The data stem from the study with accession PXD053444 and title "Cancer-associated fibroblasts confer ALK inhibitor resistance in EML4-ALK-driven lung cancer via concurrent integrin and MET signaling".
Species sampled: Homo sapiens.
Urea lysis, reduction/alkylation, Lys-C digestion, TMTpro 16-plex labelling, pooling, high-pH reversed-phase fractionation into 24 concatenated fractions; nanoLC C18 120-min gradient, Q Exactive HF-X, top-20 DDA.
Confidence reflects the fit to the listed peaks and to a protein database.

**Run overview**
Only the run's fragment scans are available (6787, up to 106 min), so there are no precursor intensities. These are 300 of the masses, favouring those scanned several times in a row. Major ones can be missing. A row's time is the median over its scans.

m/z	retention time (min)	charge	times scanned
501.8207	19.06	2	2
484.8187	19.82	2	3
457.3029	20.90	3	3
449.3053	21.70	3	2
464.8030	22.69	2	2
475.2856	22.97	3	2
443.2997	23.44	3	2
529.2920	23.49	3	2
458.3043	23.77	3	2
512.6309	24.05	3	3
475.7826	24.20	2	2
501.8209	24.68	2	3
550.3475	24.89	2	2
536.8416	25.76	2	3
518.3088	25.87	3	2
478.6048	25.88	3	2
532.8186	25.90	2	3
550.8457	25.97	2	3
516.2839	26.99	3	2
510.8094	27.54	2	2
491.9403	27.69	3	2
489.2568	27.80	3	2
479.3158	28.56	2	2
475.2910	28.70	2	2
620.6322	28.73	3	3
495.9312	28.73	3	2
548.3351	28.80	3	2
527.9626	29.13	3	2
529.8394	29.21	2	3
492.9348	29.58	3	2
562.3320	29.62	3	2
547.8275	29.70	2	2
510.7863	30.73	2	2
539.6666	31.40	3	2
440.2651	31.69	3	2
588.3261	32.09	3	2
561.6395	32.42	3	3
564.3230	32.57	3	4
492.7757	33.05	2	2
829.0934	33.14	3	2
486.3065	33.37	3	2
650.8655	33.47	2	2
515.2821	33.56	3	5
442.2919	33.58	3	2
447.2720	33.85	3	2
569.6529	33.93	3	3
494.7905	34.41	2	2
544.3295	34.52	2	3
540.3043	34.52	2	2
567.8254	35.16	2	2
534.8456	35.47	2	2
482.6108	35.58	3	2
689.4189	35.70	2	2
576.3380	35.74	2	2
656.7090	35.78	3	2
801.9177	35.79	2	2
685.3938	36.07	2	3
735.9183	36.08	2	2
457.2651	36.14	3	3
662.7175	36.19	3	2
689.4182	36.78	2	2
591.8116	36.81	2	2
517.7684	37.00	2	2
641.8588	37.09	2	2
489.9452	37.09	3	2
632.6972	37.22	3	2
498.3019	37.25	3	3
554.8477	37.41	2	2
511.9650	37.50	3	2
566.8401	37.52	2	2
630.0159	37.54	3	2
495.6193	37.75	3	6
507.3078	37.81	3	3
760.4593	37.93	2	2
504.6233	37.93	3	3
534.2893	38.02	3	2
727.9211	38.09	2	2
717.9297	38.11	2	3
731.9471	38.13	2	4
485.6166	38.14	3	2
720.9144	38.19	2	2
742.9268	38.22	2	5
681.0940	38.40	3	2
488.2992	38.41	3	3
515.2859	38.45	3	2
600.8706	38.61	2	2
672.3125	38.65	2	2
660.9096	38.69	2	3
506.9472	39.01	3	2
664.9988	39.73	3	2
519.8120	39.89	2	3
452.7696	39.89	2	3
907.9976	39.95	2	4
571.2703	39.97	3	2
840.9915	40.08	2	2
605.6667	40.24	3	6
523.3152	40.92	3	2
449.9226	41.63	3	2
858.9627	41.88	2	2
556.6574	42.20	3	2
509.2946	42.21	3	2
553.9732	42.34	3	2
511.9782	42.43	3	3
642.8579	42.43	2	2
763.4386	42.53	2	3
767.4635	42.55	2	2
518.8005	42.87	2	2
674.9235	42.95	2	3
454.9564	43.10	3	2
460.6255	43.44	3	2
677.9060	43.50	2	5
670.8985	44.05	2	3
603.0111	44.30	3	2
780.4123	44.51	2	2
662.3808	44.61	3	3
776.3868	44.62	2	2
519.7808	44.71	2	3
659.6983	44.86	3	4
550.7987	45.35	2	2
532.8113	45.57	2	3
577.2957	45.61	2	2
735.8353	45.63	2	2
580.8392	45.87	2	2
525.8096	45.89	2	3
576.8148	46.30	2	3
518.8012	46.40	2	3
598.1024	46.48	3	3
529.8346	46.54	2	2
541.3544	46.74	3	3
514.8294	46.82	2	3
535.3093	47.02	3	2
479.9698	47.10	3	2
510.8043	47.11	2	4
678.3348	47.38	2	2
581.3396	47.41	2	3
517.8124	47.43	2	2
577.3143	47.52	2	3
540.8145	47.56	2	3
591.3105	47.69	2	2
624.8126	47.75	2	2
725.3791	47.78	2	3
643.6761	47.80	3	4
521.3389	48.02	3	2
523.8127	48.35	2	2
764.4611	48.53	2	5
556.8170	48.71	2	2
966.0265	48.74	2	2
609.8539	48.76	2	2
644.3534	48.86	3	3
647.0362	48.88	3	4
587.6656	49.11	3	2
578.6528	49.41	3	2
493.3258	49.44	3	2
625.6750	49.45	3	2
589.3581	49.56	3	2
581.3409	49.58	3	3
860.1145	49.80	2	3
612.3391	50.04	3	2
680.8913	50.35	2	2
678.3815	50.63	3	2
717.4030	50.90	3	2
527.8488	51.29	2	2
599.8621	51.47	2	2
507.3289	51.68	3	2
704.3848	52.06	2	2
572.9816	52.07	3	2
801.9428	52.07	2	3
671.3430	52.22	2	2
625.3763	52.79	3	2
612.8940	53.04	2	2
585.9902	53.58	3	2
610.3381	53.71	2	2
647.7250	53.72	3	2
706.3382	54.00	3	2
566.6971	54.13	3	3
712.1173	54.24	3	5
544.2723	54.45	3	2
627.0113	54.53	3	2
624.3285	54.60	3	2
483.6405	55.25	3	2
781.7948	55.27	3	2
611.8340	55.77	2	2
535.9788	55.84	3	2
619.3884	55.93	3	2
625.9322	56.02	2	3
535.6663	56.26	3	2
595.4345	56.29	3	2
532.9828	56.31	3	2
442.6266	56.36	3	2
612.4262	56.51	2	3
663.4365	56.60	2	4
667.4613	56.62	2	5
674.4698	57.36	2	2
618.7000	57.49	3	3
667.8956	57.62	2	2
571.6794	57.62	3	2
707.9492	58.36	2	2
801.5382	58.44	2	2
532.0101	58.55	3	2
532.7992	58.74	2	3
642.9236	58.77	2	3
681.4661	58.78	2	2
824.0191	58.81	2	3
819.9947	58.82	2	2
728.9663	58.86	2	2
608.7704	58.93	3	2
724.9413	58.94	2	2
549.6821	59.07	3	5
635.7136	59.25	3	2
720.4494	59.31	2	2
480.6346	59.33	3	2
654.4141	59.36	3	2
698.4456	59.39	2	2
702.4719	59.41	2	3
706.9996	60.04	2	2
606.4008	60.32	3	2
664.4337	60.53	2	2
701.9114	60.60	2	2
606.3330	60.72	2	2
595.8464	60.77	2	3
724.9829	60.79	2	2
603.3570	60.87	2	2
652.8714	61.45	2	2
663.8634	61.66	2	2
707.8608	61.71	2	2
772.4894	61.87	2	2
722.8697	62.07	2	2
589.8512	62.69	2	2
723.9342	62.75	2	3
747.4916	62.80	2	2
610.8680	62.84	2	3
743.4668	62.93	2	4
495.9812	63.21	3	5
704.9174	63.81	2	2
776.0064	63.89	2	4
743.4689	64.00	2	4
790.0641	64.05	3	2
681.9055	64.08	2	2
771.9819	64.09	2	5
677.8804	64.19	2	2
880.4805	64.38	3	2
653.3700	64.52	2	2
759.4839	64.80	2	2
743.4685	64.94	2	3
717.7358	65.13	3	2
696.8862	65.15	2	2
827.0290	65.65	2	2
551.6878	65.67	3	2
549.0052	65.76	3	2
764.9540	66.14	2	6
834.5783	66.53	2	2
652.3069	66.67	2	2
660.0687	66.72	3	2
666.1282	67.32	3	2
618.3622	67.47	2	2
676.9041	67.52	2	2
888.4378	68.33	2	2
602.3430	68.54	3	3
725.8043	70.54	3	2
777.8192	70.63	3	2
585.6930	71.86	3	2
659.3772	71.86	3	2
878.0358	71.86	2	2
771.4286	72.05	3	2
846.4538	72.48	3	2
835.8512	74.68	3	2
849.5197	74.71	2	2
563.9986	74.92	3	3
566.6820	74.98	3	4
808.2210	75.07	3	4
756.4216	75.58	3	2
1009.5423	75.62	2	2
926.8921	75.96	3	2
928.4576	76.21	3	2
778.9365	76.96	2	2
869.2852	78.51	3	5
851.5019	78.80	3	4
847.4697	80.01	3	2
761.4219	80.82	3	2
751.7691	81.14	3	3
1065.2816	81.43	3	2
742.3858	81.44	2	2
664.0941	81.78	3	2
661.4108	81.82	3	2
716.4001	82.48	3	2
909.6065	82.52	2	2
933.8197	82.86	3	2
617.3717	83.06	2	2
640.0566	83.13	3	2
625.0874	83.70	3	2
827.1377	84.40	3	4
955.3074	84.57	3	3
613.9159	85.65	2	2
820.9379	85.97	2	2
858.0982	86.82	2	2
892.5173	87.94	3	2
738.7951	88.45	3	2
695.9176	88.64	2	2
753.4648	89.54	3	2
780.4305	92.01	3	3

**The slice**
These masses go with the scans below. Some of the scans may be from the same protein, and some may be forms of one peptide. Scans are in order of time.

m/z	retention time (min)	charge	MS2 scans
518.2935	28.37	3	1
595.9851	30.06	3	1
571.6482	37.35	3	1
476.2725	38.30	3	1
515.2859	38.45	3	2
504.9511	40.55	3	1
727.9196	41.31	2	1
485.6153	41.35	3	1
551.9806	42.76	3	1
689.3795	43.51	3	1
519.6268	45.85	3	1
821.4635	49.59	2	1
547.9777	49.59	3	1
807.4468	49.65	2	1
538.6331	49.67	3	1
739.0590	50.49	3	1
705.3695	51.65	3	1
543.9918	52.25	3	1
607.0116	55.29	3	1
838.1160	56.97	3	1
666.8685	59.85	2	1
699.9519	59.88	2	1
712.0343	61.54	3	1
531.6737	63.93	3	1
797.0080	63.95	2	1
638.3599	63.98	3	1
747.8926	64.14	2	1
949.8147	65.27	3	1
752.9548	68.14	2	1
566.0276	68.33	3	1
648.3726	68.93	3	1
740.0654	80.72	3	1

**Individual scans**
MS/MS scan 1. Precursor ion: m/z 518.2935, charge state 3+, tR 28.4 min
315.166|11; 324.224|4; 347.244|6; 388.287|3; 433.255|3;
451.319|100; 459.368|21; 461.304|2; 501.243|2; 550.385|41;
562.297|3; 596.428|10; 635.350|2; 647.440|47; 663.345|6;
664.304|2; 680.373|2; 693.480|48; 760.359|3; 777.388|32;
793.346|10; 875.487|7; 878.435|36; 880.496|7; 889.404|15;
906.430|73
Peak assignments: y3++ = 324.224, b3 = 433.255, y1 = 451.319, int RETN = 501.243, y2 = 550.385, b4 = 562.297, a5 = 635.350, y3 = 647.440, b5 = 663.345, b6-NH3 = 760.359, b6 = 777.388, a7 = 878.435, b7-NH3 = 889.404, b7 = 906.430
First choice: LYRETNEPVK[TMTpro]
Confidence: high

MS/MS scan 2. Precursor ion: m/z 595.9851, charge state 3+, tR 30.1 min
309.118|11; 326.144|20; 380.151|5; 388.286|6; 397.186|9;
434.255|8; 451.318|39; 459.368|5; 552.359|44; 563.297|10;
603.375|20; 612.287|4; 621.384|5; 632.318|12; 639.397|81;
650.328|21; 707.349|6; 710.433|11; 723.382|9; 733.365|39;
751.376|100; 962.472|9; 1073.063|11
Peak assignments: int PNN = 326.144, b1 = 434.255, y1 = 451.318, b2 = 563.297, y3-H2O = 621.384, b3-H2O = 632.318, y3 = 639.397, b3 = 650.328, y4 = 710.433, a4 = 723.382, b4-H2O = 733.365, b4 = 751.376, b6 = 962.472
First choice: [TMTpro]-EESTPNNASTK[TMTpro]
Confidence: high

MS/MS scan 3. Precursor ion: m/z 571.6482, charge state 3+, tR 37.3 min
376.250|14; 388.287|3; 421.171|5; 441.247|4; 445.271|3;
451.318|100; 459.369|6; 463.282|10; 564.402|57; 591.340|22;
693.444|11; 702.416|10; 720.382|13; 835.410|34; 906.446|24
Peak assignments: b1 = 376.250, b2-H2O = 445.271, y1 = 451.318, b2 = 463.282, y2 = 564.402, b3 = 591.340, y3 = 693.444, b4 = 720.382, b5 = 835.410, b6 = 906.446
First choice: [TMTpro]-ASQEDANEIK[TMTpro]
Confidence: high

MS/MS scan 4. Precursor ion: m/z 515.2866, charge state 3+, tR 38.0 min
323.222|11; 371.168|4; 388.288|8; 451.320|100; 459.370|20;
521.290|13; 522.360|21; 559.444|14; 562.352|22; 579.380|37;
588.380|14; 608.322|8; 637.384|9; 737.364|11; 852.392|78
Peak assignments: y1 = 451.320, b2 = 521.290, y2-NH3 = 562.352, y2 = 579.380, b3 = 608.322, b4 = 737.364, b5 = 852.392
First choice: [TMTpro]-TDSEDLQK[TMTpro]
Confidence: high

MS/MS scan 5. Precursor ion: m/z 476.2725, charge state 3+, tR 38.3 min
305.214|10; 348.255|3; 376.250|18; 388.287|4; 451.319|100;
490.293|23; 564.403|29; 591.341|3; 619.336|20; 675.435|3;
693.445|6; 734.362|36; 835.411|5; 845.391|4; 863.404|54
Peak assignments: intact tag = 305.214, a1 = 348.255, b1 = 376.250, y1 = 451.319, b2 = 490.293, y2 = 564.403, a3 = 591.341, b3 = 619.336, y3-H2O = 675.435, y3 = 693.445, b4 = 734.362, a5 = 835.411, b5-H2O = 845.391, b5 = 863.404
First choice: [TMTpro]-ANEDELK[TMTpro]
Confidence: fairly high
Next best: [TMTpro]-ANEDEIK[TMTpro] (very low)

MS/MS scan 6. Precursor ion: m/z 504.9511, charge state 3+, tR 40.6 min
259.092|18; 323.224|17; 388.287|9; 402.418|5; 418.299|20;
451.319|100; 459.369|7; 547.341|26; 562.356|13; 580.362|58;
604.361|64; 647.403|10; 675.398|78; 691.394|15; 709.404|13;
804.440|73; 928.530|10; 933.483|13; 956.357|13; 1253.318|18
Peak assignments: int EE = 259.092, b1 = 418.299, y1 = 451.319, b2 = 547.341, y2-H2O = 562.356, y2 = 580.362, b3 = 604.361, a4 = 647.403, b4 = 675.398, y3-H2O = 691.394, y3 = 709.404, b5 = 804.440, b6 = 933.483
First choice: [TMTpro]-LEGAEEEK[TMTpro]
Confidence: high

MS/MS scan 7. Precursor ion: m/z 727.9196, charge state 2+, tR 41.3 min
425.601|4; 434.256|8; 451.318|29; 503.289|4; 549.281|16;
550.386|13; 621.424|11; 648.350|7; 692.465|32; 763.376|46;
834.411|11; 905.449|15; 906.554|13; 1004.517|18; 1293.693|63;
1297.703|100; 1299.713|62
Peak assignments: b1 = 434.256, y1 = 451.318, b2 = 549.281, y2 = 550.386, y3 = 621.424, b3 = 648.350, y4 = 692.465, b4 = 763.376, b5 = 834.411, b6 = 905.449, y6 = 906.554, b7 = 1004.517
First choice: [TMTpro]-EDVDAAVK[TMTpro]
Confidence: high

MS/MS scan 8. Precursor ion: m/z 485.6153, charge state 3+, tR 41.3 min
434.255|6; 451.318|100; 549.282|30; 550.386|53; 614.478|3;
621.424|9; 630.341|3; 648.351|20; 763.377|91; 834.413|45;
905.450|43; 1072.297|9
Same neutral mass as scan 7, in a different charge state and at about the same time. Recurring here: that scan's b2, b3, b4, b5, b6, y1, y2 and y3.
Peak assignments: b1 = 434.255, y1 = 451.318, b2 = 549.282, y2 = 550.386, y3 = 621.424, b3-H2O = 630.341, b3 = 648.351, b4 = 763.377, b5 = 834.413, b6 = 905.450
First choice: [TMTpro]-EDVDAAVK[TMTpro]
Confidence: high

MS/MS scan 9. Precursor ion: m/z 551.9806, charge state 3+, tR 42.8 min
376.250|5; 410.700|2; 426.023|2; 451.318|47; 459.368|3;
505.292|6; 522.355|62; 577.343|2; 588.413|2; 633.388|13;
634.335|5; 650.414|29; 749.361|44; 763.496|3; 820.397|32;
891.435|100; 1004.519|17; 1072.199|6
Peak assignments: b1 = 376.250, y1 = 451.318, b2 = 505.292, y2 = 522.355, y3-NH3 = 633.388, b3 = 634.335, y3 = 650.414, b4 = 749.361, y4 = 763.496, b5 = 820.397, b6 = 891.435, b7 = 1004.519
First choice: [TMTpro]-AEEDAALQAK[TMTpro]
Confidence: high

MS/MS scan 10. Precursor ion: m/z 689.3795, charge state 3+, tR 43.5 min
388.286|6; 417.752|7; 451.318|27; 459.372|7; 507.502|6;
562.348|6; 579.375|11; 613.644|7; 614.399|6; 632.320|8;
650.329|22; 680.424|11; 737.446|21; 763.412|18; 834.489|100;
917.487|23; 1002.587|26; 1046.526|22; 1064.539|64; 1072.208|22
Peak assignments: y5++ = 417.752, y1 = 451.318, y2-NH3 = 562.348, y2 = 579.375, b3-H2O = 632.320, b3 = 650.329, y3 = 680.424, y4 = 737.446, b4 = 763.412, y5 = 834.489, b6-H2O = 917.487, y7 = 1002.587, b7-H2O = 1046.526, b7 = 1064.539
First choice: [TMTpro]-EESLATEPAPGTQK[TMTpro]
Confidence: high

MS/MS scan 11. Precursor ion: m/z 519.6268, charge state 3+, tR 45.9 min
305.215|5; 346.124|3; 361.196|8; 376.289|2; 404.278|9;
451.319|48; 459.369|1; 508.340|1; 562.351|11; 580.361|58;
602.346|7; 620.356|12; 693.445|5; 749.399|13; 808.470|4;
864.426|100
Peak assignments: intact tag = 305.215, int DTE = 346.124, a1 = 376.289, b1 = 404.278, y1 = 451.319, y2-H2O = 562.351, y2 = 580.361, b3-H2O = 602.346, b3 = 620.356, y3 = 693.445, b4 = 749.399, y4 = 808.470, b5 = 864.426
First choice: [TMTpro]-VDTEDIEK[TMTpro]
Confidence: high

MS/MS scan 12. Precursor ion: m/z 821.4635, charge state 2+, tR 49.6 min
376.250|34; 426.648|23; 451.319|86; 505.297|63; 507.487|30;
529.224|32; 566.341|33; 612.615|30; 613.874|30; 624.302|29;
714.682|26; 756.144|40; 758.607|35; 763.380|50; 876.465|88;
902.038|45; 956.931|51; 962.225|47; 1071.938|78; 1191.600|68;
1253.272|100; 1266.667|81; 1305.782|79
Peak assignments: b1 = 376.250, y1 = 451.319, b2 = 505.297, y2 = 566.341, b4 = 763.380, b5 = 876.465, b8 = 1191.600, y8 = 1266.667
First choice: [TMTpro]-AEEELSIDK[TMTpro]
Confidence: high

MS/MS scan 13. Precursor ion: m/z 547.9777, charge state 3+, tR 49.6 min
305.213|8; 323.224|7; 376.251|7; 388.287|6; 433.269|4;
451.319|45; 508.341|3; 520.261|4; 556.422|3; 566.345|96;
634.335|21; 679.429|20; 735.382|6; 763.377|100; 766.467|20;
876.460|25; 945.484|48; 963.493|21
Same neutral mass as scan 12, at another charge and at about the same time. The peaks in common include that scan's b1, b4, b5, y1 and y2.
Peak assignments: intact tag = 305.213, b1 = 376.251, y1 = 451.319, y2 = 566.345, b3 = 634.335, y3 = 679.429, a4 = 735.382, b4 = 763.377, y4 = 766.467, b5 = 876.460, b6-H2O = 945.484, b6 = 963.493
First choice: [TMTpro]-AEEELSIDK[TMTpro]
Confidence: high

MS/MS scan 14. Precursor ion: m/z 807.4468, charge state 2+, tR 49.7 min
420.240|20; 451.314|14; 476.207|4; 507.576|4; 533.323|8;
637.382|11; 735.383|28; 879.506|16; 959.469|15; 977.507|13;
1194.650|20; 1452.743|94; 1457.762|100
Peak assignments: b1 = 420.240, y1 = 451.314, b2 = 533.323, y3 = 637.382, b4 = 735.383, y5 = 879.506, b6 = 977.507, y8 = 1194.650
First choice: [TMTpro]-DISDIEGEK[TMTpro]
Confidence: high

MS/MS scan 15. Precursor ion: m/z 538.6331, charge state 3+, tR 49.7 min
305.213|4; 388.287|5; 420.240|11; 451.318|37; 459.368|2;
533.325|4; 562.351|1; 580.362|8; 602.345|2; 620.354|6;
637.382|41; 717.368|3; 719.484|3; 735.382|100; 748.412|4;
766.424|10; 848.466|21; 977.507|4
The same neutral mass as scan 14, in a different charge state and at about the same time. The peaks in common include scan 14's b1, b2, b4, b6, y1 and y3.
Peak assignments: intact tag = 305.213, b1 = 420.240, y1 = 451.318, b2 = 533.325, y2-H2O = 562.351, y2 = 580.362, b3-H2O = 602.345, b3 = 620.354, y3 = 637.382, b4-H2O = 717.368, b4 = 735.382, y4-H2O = 748.412, y4 = 766.424, b5 = 848.466, b6 = 977.507
First choice: [TMTpro]-DISDIEGEK[TMTpro]
Confidence: high

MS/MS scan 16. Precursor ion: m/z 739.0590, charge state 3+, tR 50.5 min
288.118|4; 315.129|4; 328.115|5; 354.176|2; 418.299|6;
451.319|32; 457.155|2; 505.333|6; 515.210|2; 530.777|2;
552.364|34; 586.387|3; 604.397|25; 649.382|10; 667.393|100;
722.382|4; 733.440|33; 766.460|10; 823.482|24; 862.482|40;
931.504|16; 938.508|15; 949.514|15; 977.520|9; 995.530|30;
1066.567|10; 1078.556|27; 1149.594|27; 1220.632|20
Peak assignments: int SEA = 288.118, int AAGD = 315.129, b1 = 418.299, y1 = 451.319, b2 = 505.333, y2 = 552.364, b3-H2O = 586.387, b3 = 604.397, y3-H2O = 649.382, y3 = 667.393, b4 = 733.440, y4 = 766.460, y5 = 823.482, b5 = 862.482, b6-H2O = 931.504, y6 = 938.508, b6 = 949.514, y7-H2O = 977.520, y7 = 995.530, y8 = 1066.567, b7 = 1078.556, b8 = 1149.594, b9 = 1220.632
First choice: [TMTpro]-LSVEESEAAGDGVDTK[TMTpro]
Confidence: high

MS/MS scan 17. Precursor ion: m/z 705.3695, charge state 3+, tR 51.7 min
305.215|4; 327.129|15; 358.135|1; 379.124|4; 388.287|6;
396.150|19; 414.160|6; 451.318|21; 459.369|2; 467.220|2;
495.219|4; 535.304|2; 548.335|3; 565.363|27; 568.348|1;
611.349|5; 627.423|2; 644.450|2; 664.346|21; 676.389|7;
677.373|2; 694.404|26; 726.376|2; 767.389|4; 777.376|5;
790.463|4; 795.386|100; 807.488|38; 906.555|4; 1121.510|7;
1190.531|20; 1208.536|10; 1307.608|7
Peak assignments: intact tag = 305.215, int PND = 327.129, int PNDS = 414.160, y1 = 451.318, b2 = 535.304, y2-NH3 = 548.335, y2 = 565.363, b3 = 664.346, y3-H2O = 676.389, y3-NH3 = 677.373, y3 = 694.404, a4 = 767.389, b4-H2O = 777.376, y4-NH3 = 790.463, b4 = 795.386, y4 = 807.488, y5 = 906.555, b7 = 1121.510, b8-H2O = 1190.531, b8 = 1208.536, b9 = 1307.608
First choice: [TMTpro]-TEEMPNDSVLENK[TMTpro]
Confidence: high

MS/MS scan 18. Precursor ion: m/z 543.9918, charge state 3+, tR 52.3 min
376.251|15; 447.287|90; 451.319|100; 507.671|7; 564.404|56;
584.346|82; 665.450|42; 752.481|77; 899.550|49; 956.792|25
Peak assignments: b1 = 376.251, b2 = 447.287, y1 = 451.319, y2 = 564.404, b3 = 584.346, y3 = 665.450, y4 = 752.481, y5 = 899.550
First choice: [TMTpro]-AAHFFSTLK[TMTpro]
Confidence: high

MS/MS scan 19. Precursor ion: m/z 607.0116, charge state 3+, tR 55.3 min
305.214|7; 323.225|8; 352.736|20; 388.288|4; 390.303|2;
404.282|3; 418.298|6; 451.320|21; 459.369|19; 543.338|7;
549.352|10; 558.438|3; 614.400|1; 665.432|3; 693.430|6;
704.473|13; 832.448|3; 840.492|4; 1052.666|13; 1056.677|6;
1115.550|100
Peak assignments: intact tag = 305.214, y3++ = 352.736, a1 = 390.303, b1 = 418.298, y1 = 451.320, a3 = 665.432, b3 = 693.430, y3 = 704.473, b4 = 840.492, b6 = 1115.550
First choice: [TMTpro]-LQFFC[Carbamidomethyl]DPRK[TMTpro]
Confidence: fairly high

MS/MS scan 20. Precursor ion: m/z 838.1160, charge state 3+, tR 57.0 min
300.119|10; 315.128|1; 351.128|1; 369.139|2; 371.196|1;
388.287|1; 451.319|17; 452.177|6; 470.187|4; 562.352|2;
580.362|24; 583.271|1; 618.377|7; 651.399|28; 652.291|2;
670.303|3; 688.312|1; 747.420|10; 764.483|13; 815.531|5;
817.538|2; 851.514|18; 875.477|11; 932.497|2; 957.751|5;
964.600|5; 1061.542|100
Peak assignments: int PDS = 300.119, int EQG = 315.128, y1 = 451.319, y2-H2O = 562.352, y2 = 580.362, b3 = 618.377, y3 = 651.399, b4 = 747.420, y4 = 764.483, y5 = 851.514, b5 = 875.477, b6 = 932.497, y6 = 964.600, b7 = 1061.542
First choice: [TMTpro]-ELAEQGEPDSSTLSLAEK[TMTpro]
Confidence: high

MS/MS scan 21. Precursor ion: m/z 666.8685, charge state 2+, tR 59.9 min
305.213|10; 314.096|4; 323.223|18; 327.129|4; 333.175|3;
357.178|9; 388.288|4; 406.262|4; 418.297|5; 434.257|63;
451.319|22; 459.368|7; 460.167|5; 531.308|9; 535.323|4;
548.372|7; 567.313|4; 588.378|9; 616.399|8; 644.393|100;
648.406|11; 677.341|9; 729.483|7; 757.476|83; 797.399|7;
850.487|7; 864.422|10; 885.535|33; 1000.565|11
Peak assignments: intact tag = 305.213, y3 = 333.175, int LQD = 357.178, a1 = 406.262, b1 = 434.257, b2 = 531.308, int PLLQD = 567.313, a3 = 616.399, b3 = 644.393, a4 = 729.483, b4 = 757.476, b5 = 885.535, b6 = 1000.565
First choice: [TMTpro]-EPLLQDTNV
Confidence: high

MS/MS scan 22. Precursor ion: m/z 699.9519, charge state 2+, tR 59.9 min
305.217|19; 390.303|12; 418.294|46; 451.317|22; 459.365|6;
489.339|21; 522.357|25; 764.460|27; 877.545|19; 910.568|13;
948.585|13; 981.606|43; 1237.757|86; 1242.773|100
Peak assignments: a1 = 390.303, b1 = 418.294, y1 = 451.317, b2 = 489.339, y2 = 522.357, b4 = 764.460, b5 = 877.545, y5 = 910.568, b6 = 948.585, y6 = 981.606
First choice: [TMTpro]-IAFQLAK[TMTpro]
Confidence: high

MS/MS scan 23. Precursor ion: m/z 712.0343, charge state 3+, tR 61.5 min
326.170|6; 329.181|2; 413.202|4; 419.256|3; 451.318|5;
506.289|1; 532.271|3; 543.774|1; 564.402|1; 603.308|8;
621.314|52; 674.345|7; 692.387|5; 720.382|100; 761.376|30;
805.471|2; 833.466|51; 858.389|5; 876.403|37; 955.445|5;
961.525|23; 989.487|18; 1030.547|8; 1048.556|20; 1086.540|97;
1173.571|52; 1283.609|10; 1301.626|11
Peak assignments: int PLD = 326.170, int LQS = 329.181, int SPLD = 413.202, b1 = 419.256, b2 = 506.289, y4 = 532.271, y10++ = 543.774, y5 = 603.308, b3 = 621.314, y6 = 674.345, a4 = 692.387, b4 = 720.382, y7 = 761.376, a5 = 805.471, b5 = 833.466, y8-H2O = 858.389, y8 = 876.403, b6 = 961.525, y9 = 989.487, b7-H2O = 1030.547, b7 = 1048.556, y10 = 1086.540, y11 = 1173.571, y12-H2O = 1283.609, y12 = 1301.626
First choice: [TMTpro]-NSDVLQSPLDSAARDEL
Confidence: high

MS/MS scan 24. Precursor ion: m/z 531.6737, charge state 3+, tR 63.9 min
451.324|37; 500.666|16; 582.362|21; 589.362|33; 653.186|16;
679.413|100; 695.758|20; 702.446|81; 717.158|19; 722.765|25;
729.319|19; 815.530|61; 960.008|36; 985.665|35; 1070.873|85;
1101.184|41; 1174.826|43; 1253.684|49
Peak assignments: y1 = 451.324, y2 = 582.362, b3 = 589.362, y3 = 679.413, b4 = 702.446, b5 = 815.530
First choice: [TMTpro]-VQGLLVPMK[TMTpro]
Confidence: high

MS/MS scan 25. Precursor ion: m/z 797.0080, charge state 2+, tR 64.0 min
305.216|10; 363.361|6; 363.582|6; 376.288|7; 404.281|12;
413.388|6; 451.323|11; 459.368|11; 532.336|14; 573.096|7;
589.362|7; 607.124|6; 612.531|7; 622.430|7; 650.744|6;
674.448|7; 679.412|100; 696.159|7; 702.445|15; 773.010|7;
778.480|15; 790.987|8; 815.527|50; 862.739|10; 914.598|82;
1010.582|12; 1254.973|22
The same neutral mass as scan 24, at another charge and at about the same time. Recurring here: that scan's b3, b4, b5, y1 and y3.
Peak assignments: intact tag = 305.216, a1 = 376.288, b1 = 404.281, y1 = 451.323, b2 = 532.336, b3 = 589.362, a4 = 674.448, y3 = 679.412, b4 = 702.445, y4 = 778.480, b5 = 815.527, b6 = 914.598
First choice: [TMTpro]-VQGLLVPMK[TMTpro]
Confidence: high

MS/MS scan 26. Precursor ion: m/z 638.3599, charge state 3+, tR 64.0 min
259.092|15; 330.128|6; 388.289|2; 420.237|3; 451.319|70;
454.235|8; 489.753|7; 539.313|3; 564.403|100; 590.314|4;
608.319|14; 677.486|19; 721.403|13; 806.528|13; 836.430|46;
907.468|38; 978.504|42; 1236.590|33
Peak assignments: int EE = 259.092, int AEE = 330.128, b1 = 420.237, y1 = 451.319, y2 = 564.403, b3-H2O = 590.314, b3 = 608.319, y3 = 677.486, b4 = 721.403, y4 = 806.528, b5 = 836.430, b6 = 907.468, b7 = 978.504, b9 = 1236.590
First choice: [TMTpro]-DSTLDAAEEIIK[TMTpro]
Confidence: high

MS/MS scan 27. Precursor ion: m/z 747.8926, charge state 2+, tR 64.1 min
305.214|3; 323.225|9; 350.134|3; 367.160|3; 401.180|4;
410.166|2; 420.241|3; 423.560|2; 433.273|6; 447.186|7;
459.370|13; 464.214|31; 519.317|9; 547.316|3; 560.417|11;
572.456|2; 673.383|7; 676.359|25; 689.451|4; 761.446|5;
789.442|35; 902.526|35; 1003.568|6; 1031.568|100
Peak assignments: intact tag = 305.214, y3-NH3 = 350.134, y3 = 367.160, b1 = 433.273, y4-NH3 = 447.186, y4 = 464.214, a2 = 519.317, b2 = 547.316, b3 = 676.359, a4 = 761.446, b4 = 789.442, b5 = 902.526, a6 = 1003.568, b6 = 1031.568
First choice: [TMTpro]-QNELLEPNSF
Confidence: high

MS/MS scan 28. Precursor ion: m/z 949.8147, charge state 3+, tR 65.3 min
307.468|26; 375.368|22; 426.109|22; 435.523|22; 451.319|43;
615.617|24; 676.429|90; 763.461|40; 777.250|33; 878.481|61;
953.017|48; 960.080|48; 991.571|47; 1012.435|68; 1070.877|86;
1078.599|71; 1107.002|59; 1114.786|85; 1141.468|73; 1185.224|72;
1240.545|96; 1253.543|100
Peak assignments: y1 = 451.319, y3 = 676.429, y4 = 763.461, y5 = 878.481, y6 = 991.571, b6 = 1012.435, y7 = 1078.599, b7 = 1141.468, b8 = 1240.545
First choice: [TMTpro]-EC[Carbamidomethyl]SEAMEVETSVISIDSPQK[TMTpro]
Confidence: fairly high

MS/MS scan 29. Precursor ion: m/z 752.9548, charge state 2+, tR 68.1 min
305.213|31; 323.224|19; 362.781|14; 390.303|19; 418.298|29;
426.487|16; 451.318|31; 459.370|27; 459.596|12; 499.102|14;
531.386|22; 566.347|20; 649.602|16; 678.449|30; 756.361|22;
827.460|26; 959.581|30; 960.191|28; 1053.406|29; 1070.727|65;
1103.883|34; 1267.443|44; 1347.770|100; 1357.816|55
Peak assignments: intact tag = 305.213, a1 = 390.303, b1 = 418.298, y1 = 451.318, b2 = 531.386, y2 = 566.347, b3 = 678.449, y4 = 827.460
First choice: [TMTpro]-ILFFNDK[TMTpro]
Confidence: fairly high

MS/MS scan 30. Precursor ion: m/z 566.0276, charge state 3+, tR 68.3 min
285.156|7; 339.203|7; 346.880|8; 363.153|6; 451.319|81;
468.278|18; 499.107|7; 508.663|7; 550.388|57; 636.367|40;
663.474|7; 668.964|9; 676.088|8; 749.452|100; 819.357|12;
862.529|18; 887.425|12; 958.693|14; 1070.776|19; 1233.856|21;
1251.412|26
Peak assignments: int IGN = 285.156, y1 = 451.319, b1 = 468.278, y2 = 550.388, b3 = 636.367, y3 = 663.474, b4 = 749.452, b5 = 862.529
First choice: [TMTpro]-YPALIGNLVK[TMTpro]
Confidence: high

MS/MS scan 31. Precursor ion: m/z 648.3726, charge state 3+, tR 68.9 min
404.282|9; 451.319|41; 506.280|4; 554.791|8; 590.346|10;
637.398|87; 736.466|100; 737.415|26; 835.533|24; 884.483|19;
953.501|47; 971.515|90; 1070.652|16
Peak assignments: b1 = 404.282, y1 = 451.319, b7++ = 554.791, b3 = 590.346, y2 = 637.398, y3 = 736.466, b4 = 737.415, y4 = 835.533, b5 = 884.483, b6-H2O = 953.501, b6 = 971.515
First choice: [TMTpro]-VGEFFSHVVWK[TMTpro]
Confidence: high

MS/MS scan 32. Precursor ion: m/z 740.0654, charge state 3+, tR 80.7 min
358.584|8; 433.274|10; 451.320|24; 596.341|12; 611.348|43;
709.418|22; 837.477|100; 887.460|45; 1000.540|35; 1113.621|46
Peak assignments: b1 = 433.274, y1 = 451.320, b2 = 596.341, y2 = 611.348, b3 = 709.418, b4 = 837.477, y4 = 887.460, b5 = 1000.540, b6 = 1113.621
First choice: [TMTpro]-QYIQYLFAFEC[Carbamidomethyl]K[TMTpro]
Confidence: high

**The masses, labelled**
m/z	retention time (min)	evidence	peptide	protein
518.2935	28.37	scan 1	LYRETNEPVK[TMTpro]	XRCC6
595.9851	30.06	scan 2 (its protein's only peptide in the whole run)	[TMTpro]-EESTPNNASTK[TMTpro]	UBR2 (rests on one peptide)
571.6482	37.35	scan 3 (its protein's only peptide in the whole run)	[TMTpro]-ASQEDANEIK[TMTpro]	RNF20 (rests on one peptide)
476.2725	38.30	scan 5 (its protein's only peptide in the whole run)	[TMTpro]-ANEDELK[TMTpro]	PSMD6 (or a close relative) (rests on one peptide)
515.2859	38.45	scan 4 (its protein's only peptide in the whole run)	[TMTpro]-TDSEDLQK[TMTpro]	PREPL (rests on one peptide)
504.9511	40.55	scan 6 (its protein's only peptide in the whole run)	[TMTpro]-LEGAEEEK[TMTpro]	SMARCC1 (rests on one peptide)
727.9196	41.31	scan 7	[TMTpro]-EDVDAAVK[TMTpro]	EPRS1
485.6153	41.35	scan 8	[TMTpro]-EDVDAAVK[TMTpro]	EPRS1
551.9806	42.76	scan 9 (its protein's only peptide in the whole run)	[TMTpro]-AEEDAALQAK[TMTpro]	TCOF1 (rests on one peptide)
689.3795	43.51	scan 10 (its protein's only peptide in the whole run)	[TMTpro]-EESLATEPAPGTQK[TMTpro]	PALM2AKAP2 (or a close relative) (rests on one peptide)
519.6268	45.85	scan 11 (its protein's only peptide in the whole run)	[TMTpro]-VDTEDIEK[TMTpro]	SAE1 (rests on one peptide)
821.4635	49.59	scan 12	[TMTpro]-AEEELSIDK[TMTpro]	EIF4G3
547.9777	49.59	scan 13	[TMTpro]-AEEELSIDK[TMTpro]	EIF4G3
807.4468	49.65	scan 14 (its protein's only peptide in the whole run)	[TMTpro]-DISDIEGEK[TMTpro]	HK2 (rests on one peptide)
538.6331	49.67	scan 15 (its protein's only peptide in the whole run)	[TMTpro]-DISDIEGEK[TMTpro]	HK2 (rests on one peptide)
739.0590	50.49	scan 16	[TMTpro]-LSVEESEAAGDGVDTK[TMTpro]	NASP
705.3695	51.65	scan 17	[TMTpro]-TEEMPNDSVLENK[TMTpro]	NASP
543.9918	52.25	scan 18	[TMTpro]-AAHFFSTLK[TMTpro]	AGK
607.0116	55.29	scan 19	[TMTpro]-LQFFC[Carbamidomethyl]DPRK[TMTpro]	AGK
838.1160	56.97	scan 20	[TMTpro]-ELAEQGEPDSSTLSLAEK[TMTpro]	SVIL
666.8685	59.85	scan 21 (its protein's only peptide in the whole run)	[TMTpro]-EPLLQDTNV	MFSD14A (rests on one peptide)
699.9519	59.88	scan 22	[TMTpro]-IAFQLAK[TMTpro]	SVIL
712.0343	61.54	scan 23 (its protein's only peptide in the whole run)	[TMTpro]-NSDVLQSPLDSAARDEL	COLGALT1 (rests on one peptide)
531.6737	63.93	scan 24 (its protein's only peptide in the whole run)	[TMTpro]-VQGLLVPMK[TMTpro]	NUP214 (rests on one peptide)
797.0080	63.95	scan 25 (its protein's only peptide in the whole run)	[TMTpro]-VQGLLVPMK[TMTpro]	NUP214 (rests on one peptide)
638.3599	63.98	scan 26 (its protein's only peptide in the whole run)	[TMTpro]-DSTLDAAEEIIK[TMTpro]	KYAT3 (rests on one peptide)
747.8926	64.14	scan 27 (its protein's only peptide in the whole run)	[TMTpro]-QNELLEPNSF	ELF1 (rests on one peptide)
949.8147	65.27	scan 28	[TMTpro]-EC[Carbamidomethyl]SEAMEVETSVISIDSPQK[TMTpro]	TP53BP1
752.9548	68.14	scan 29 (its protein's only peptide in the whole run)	[TMTpro]-ILFFNDK[TMTpro]	GTF2E2 (rests on one peptide)
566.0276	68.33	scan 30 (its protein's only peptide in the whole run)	[TMTpro]-YPALIGNLVK[TMTpro]	MRPL20 (rests on one peptide)
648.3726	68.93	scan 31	[TMTpro]-VGEFFSHVVWK[TMTpro]	SACM1L
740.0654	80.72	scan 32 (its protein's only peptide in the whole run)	[TMTpro]-QYIQYLFAFEC[Carbamidomethyl]K[TMTpro]	ARID1B (rests on one peptide)

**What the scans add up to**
- Scans 16 and 17: 2 peptides of Nuclear autoantigenic sperm protein (NASP, P49321). These scans cover residues 427-442 and 490-502 of its 788 residues.
- Scans 18 and 19: 2 peptides of Acylglycerol kinase, mitochondrial (AGK, Q53H12). These scans cover residues 234-242 and 404-412 of its 422 residues.
- Scans 20 and 22: 2 peptides of Supervillin (SVIL, O95425). These scans cover residues 801-818 and 1618-1624 of its 2214 residues.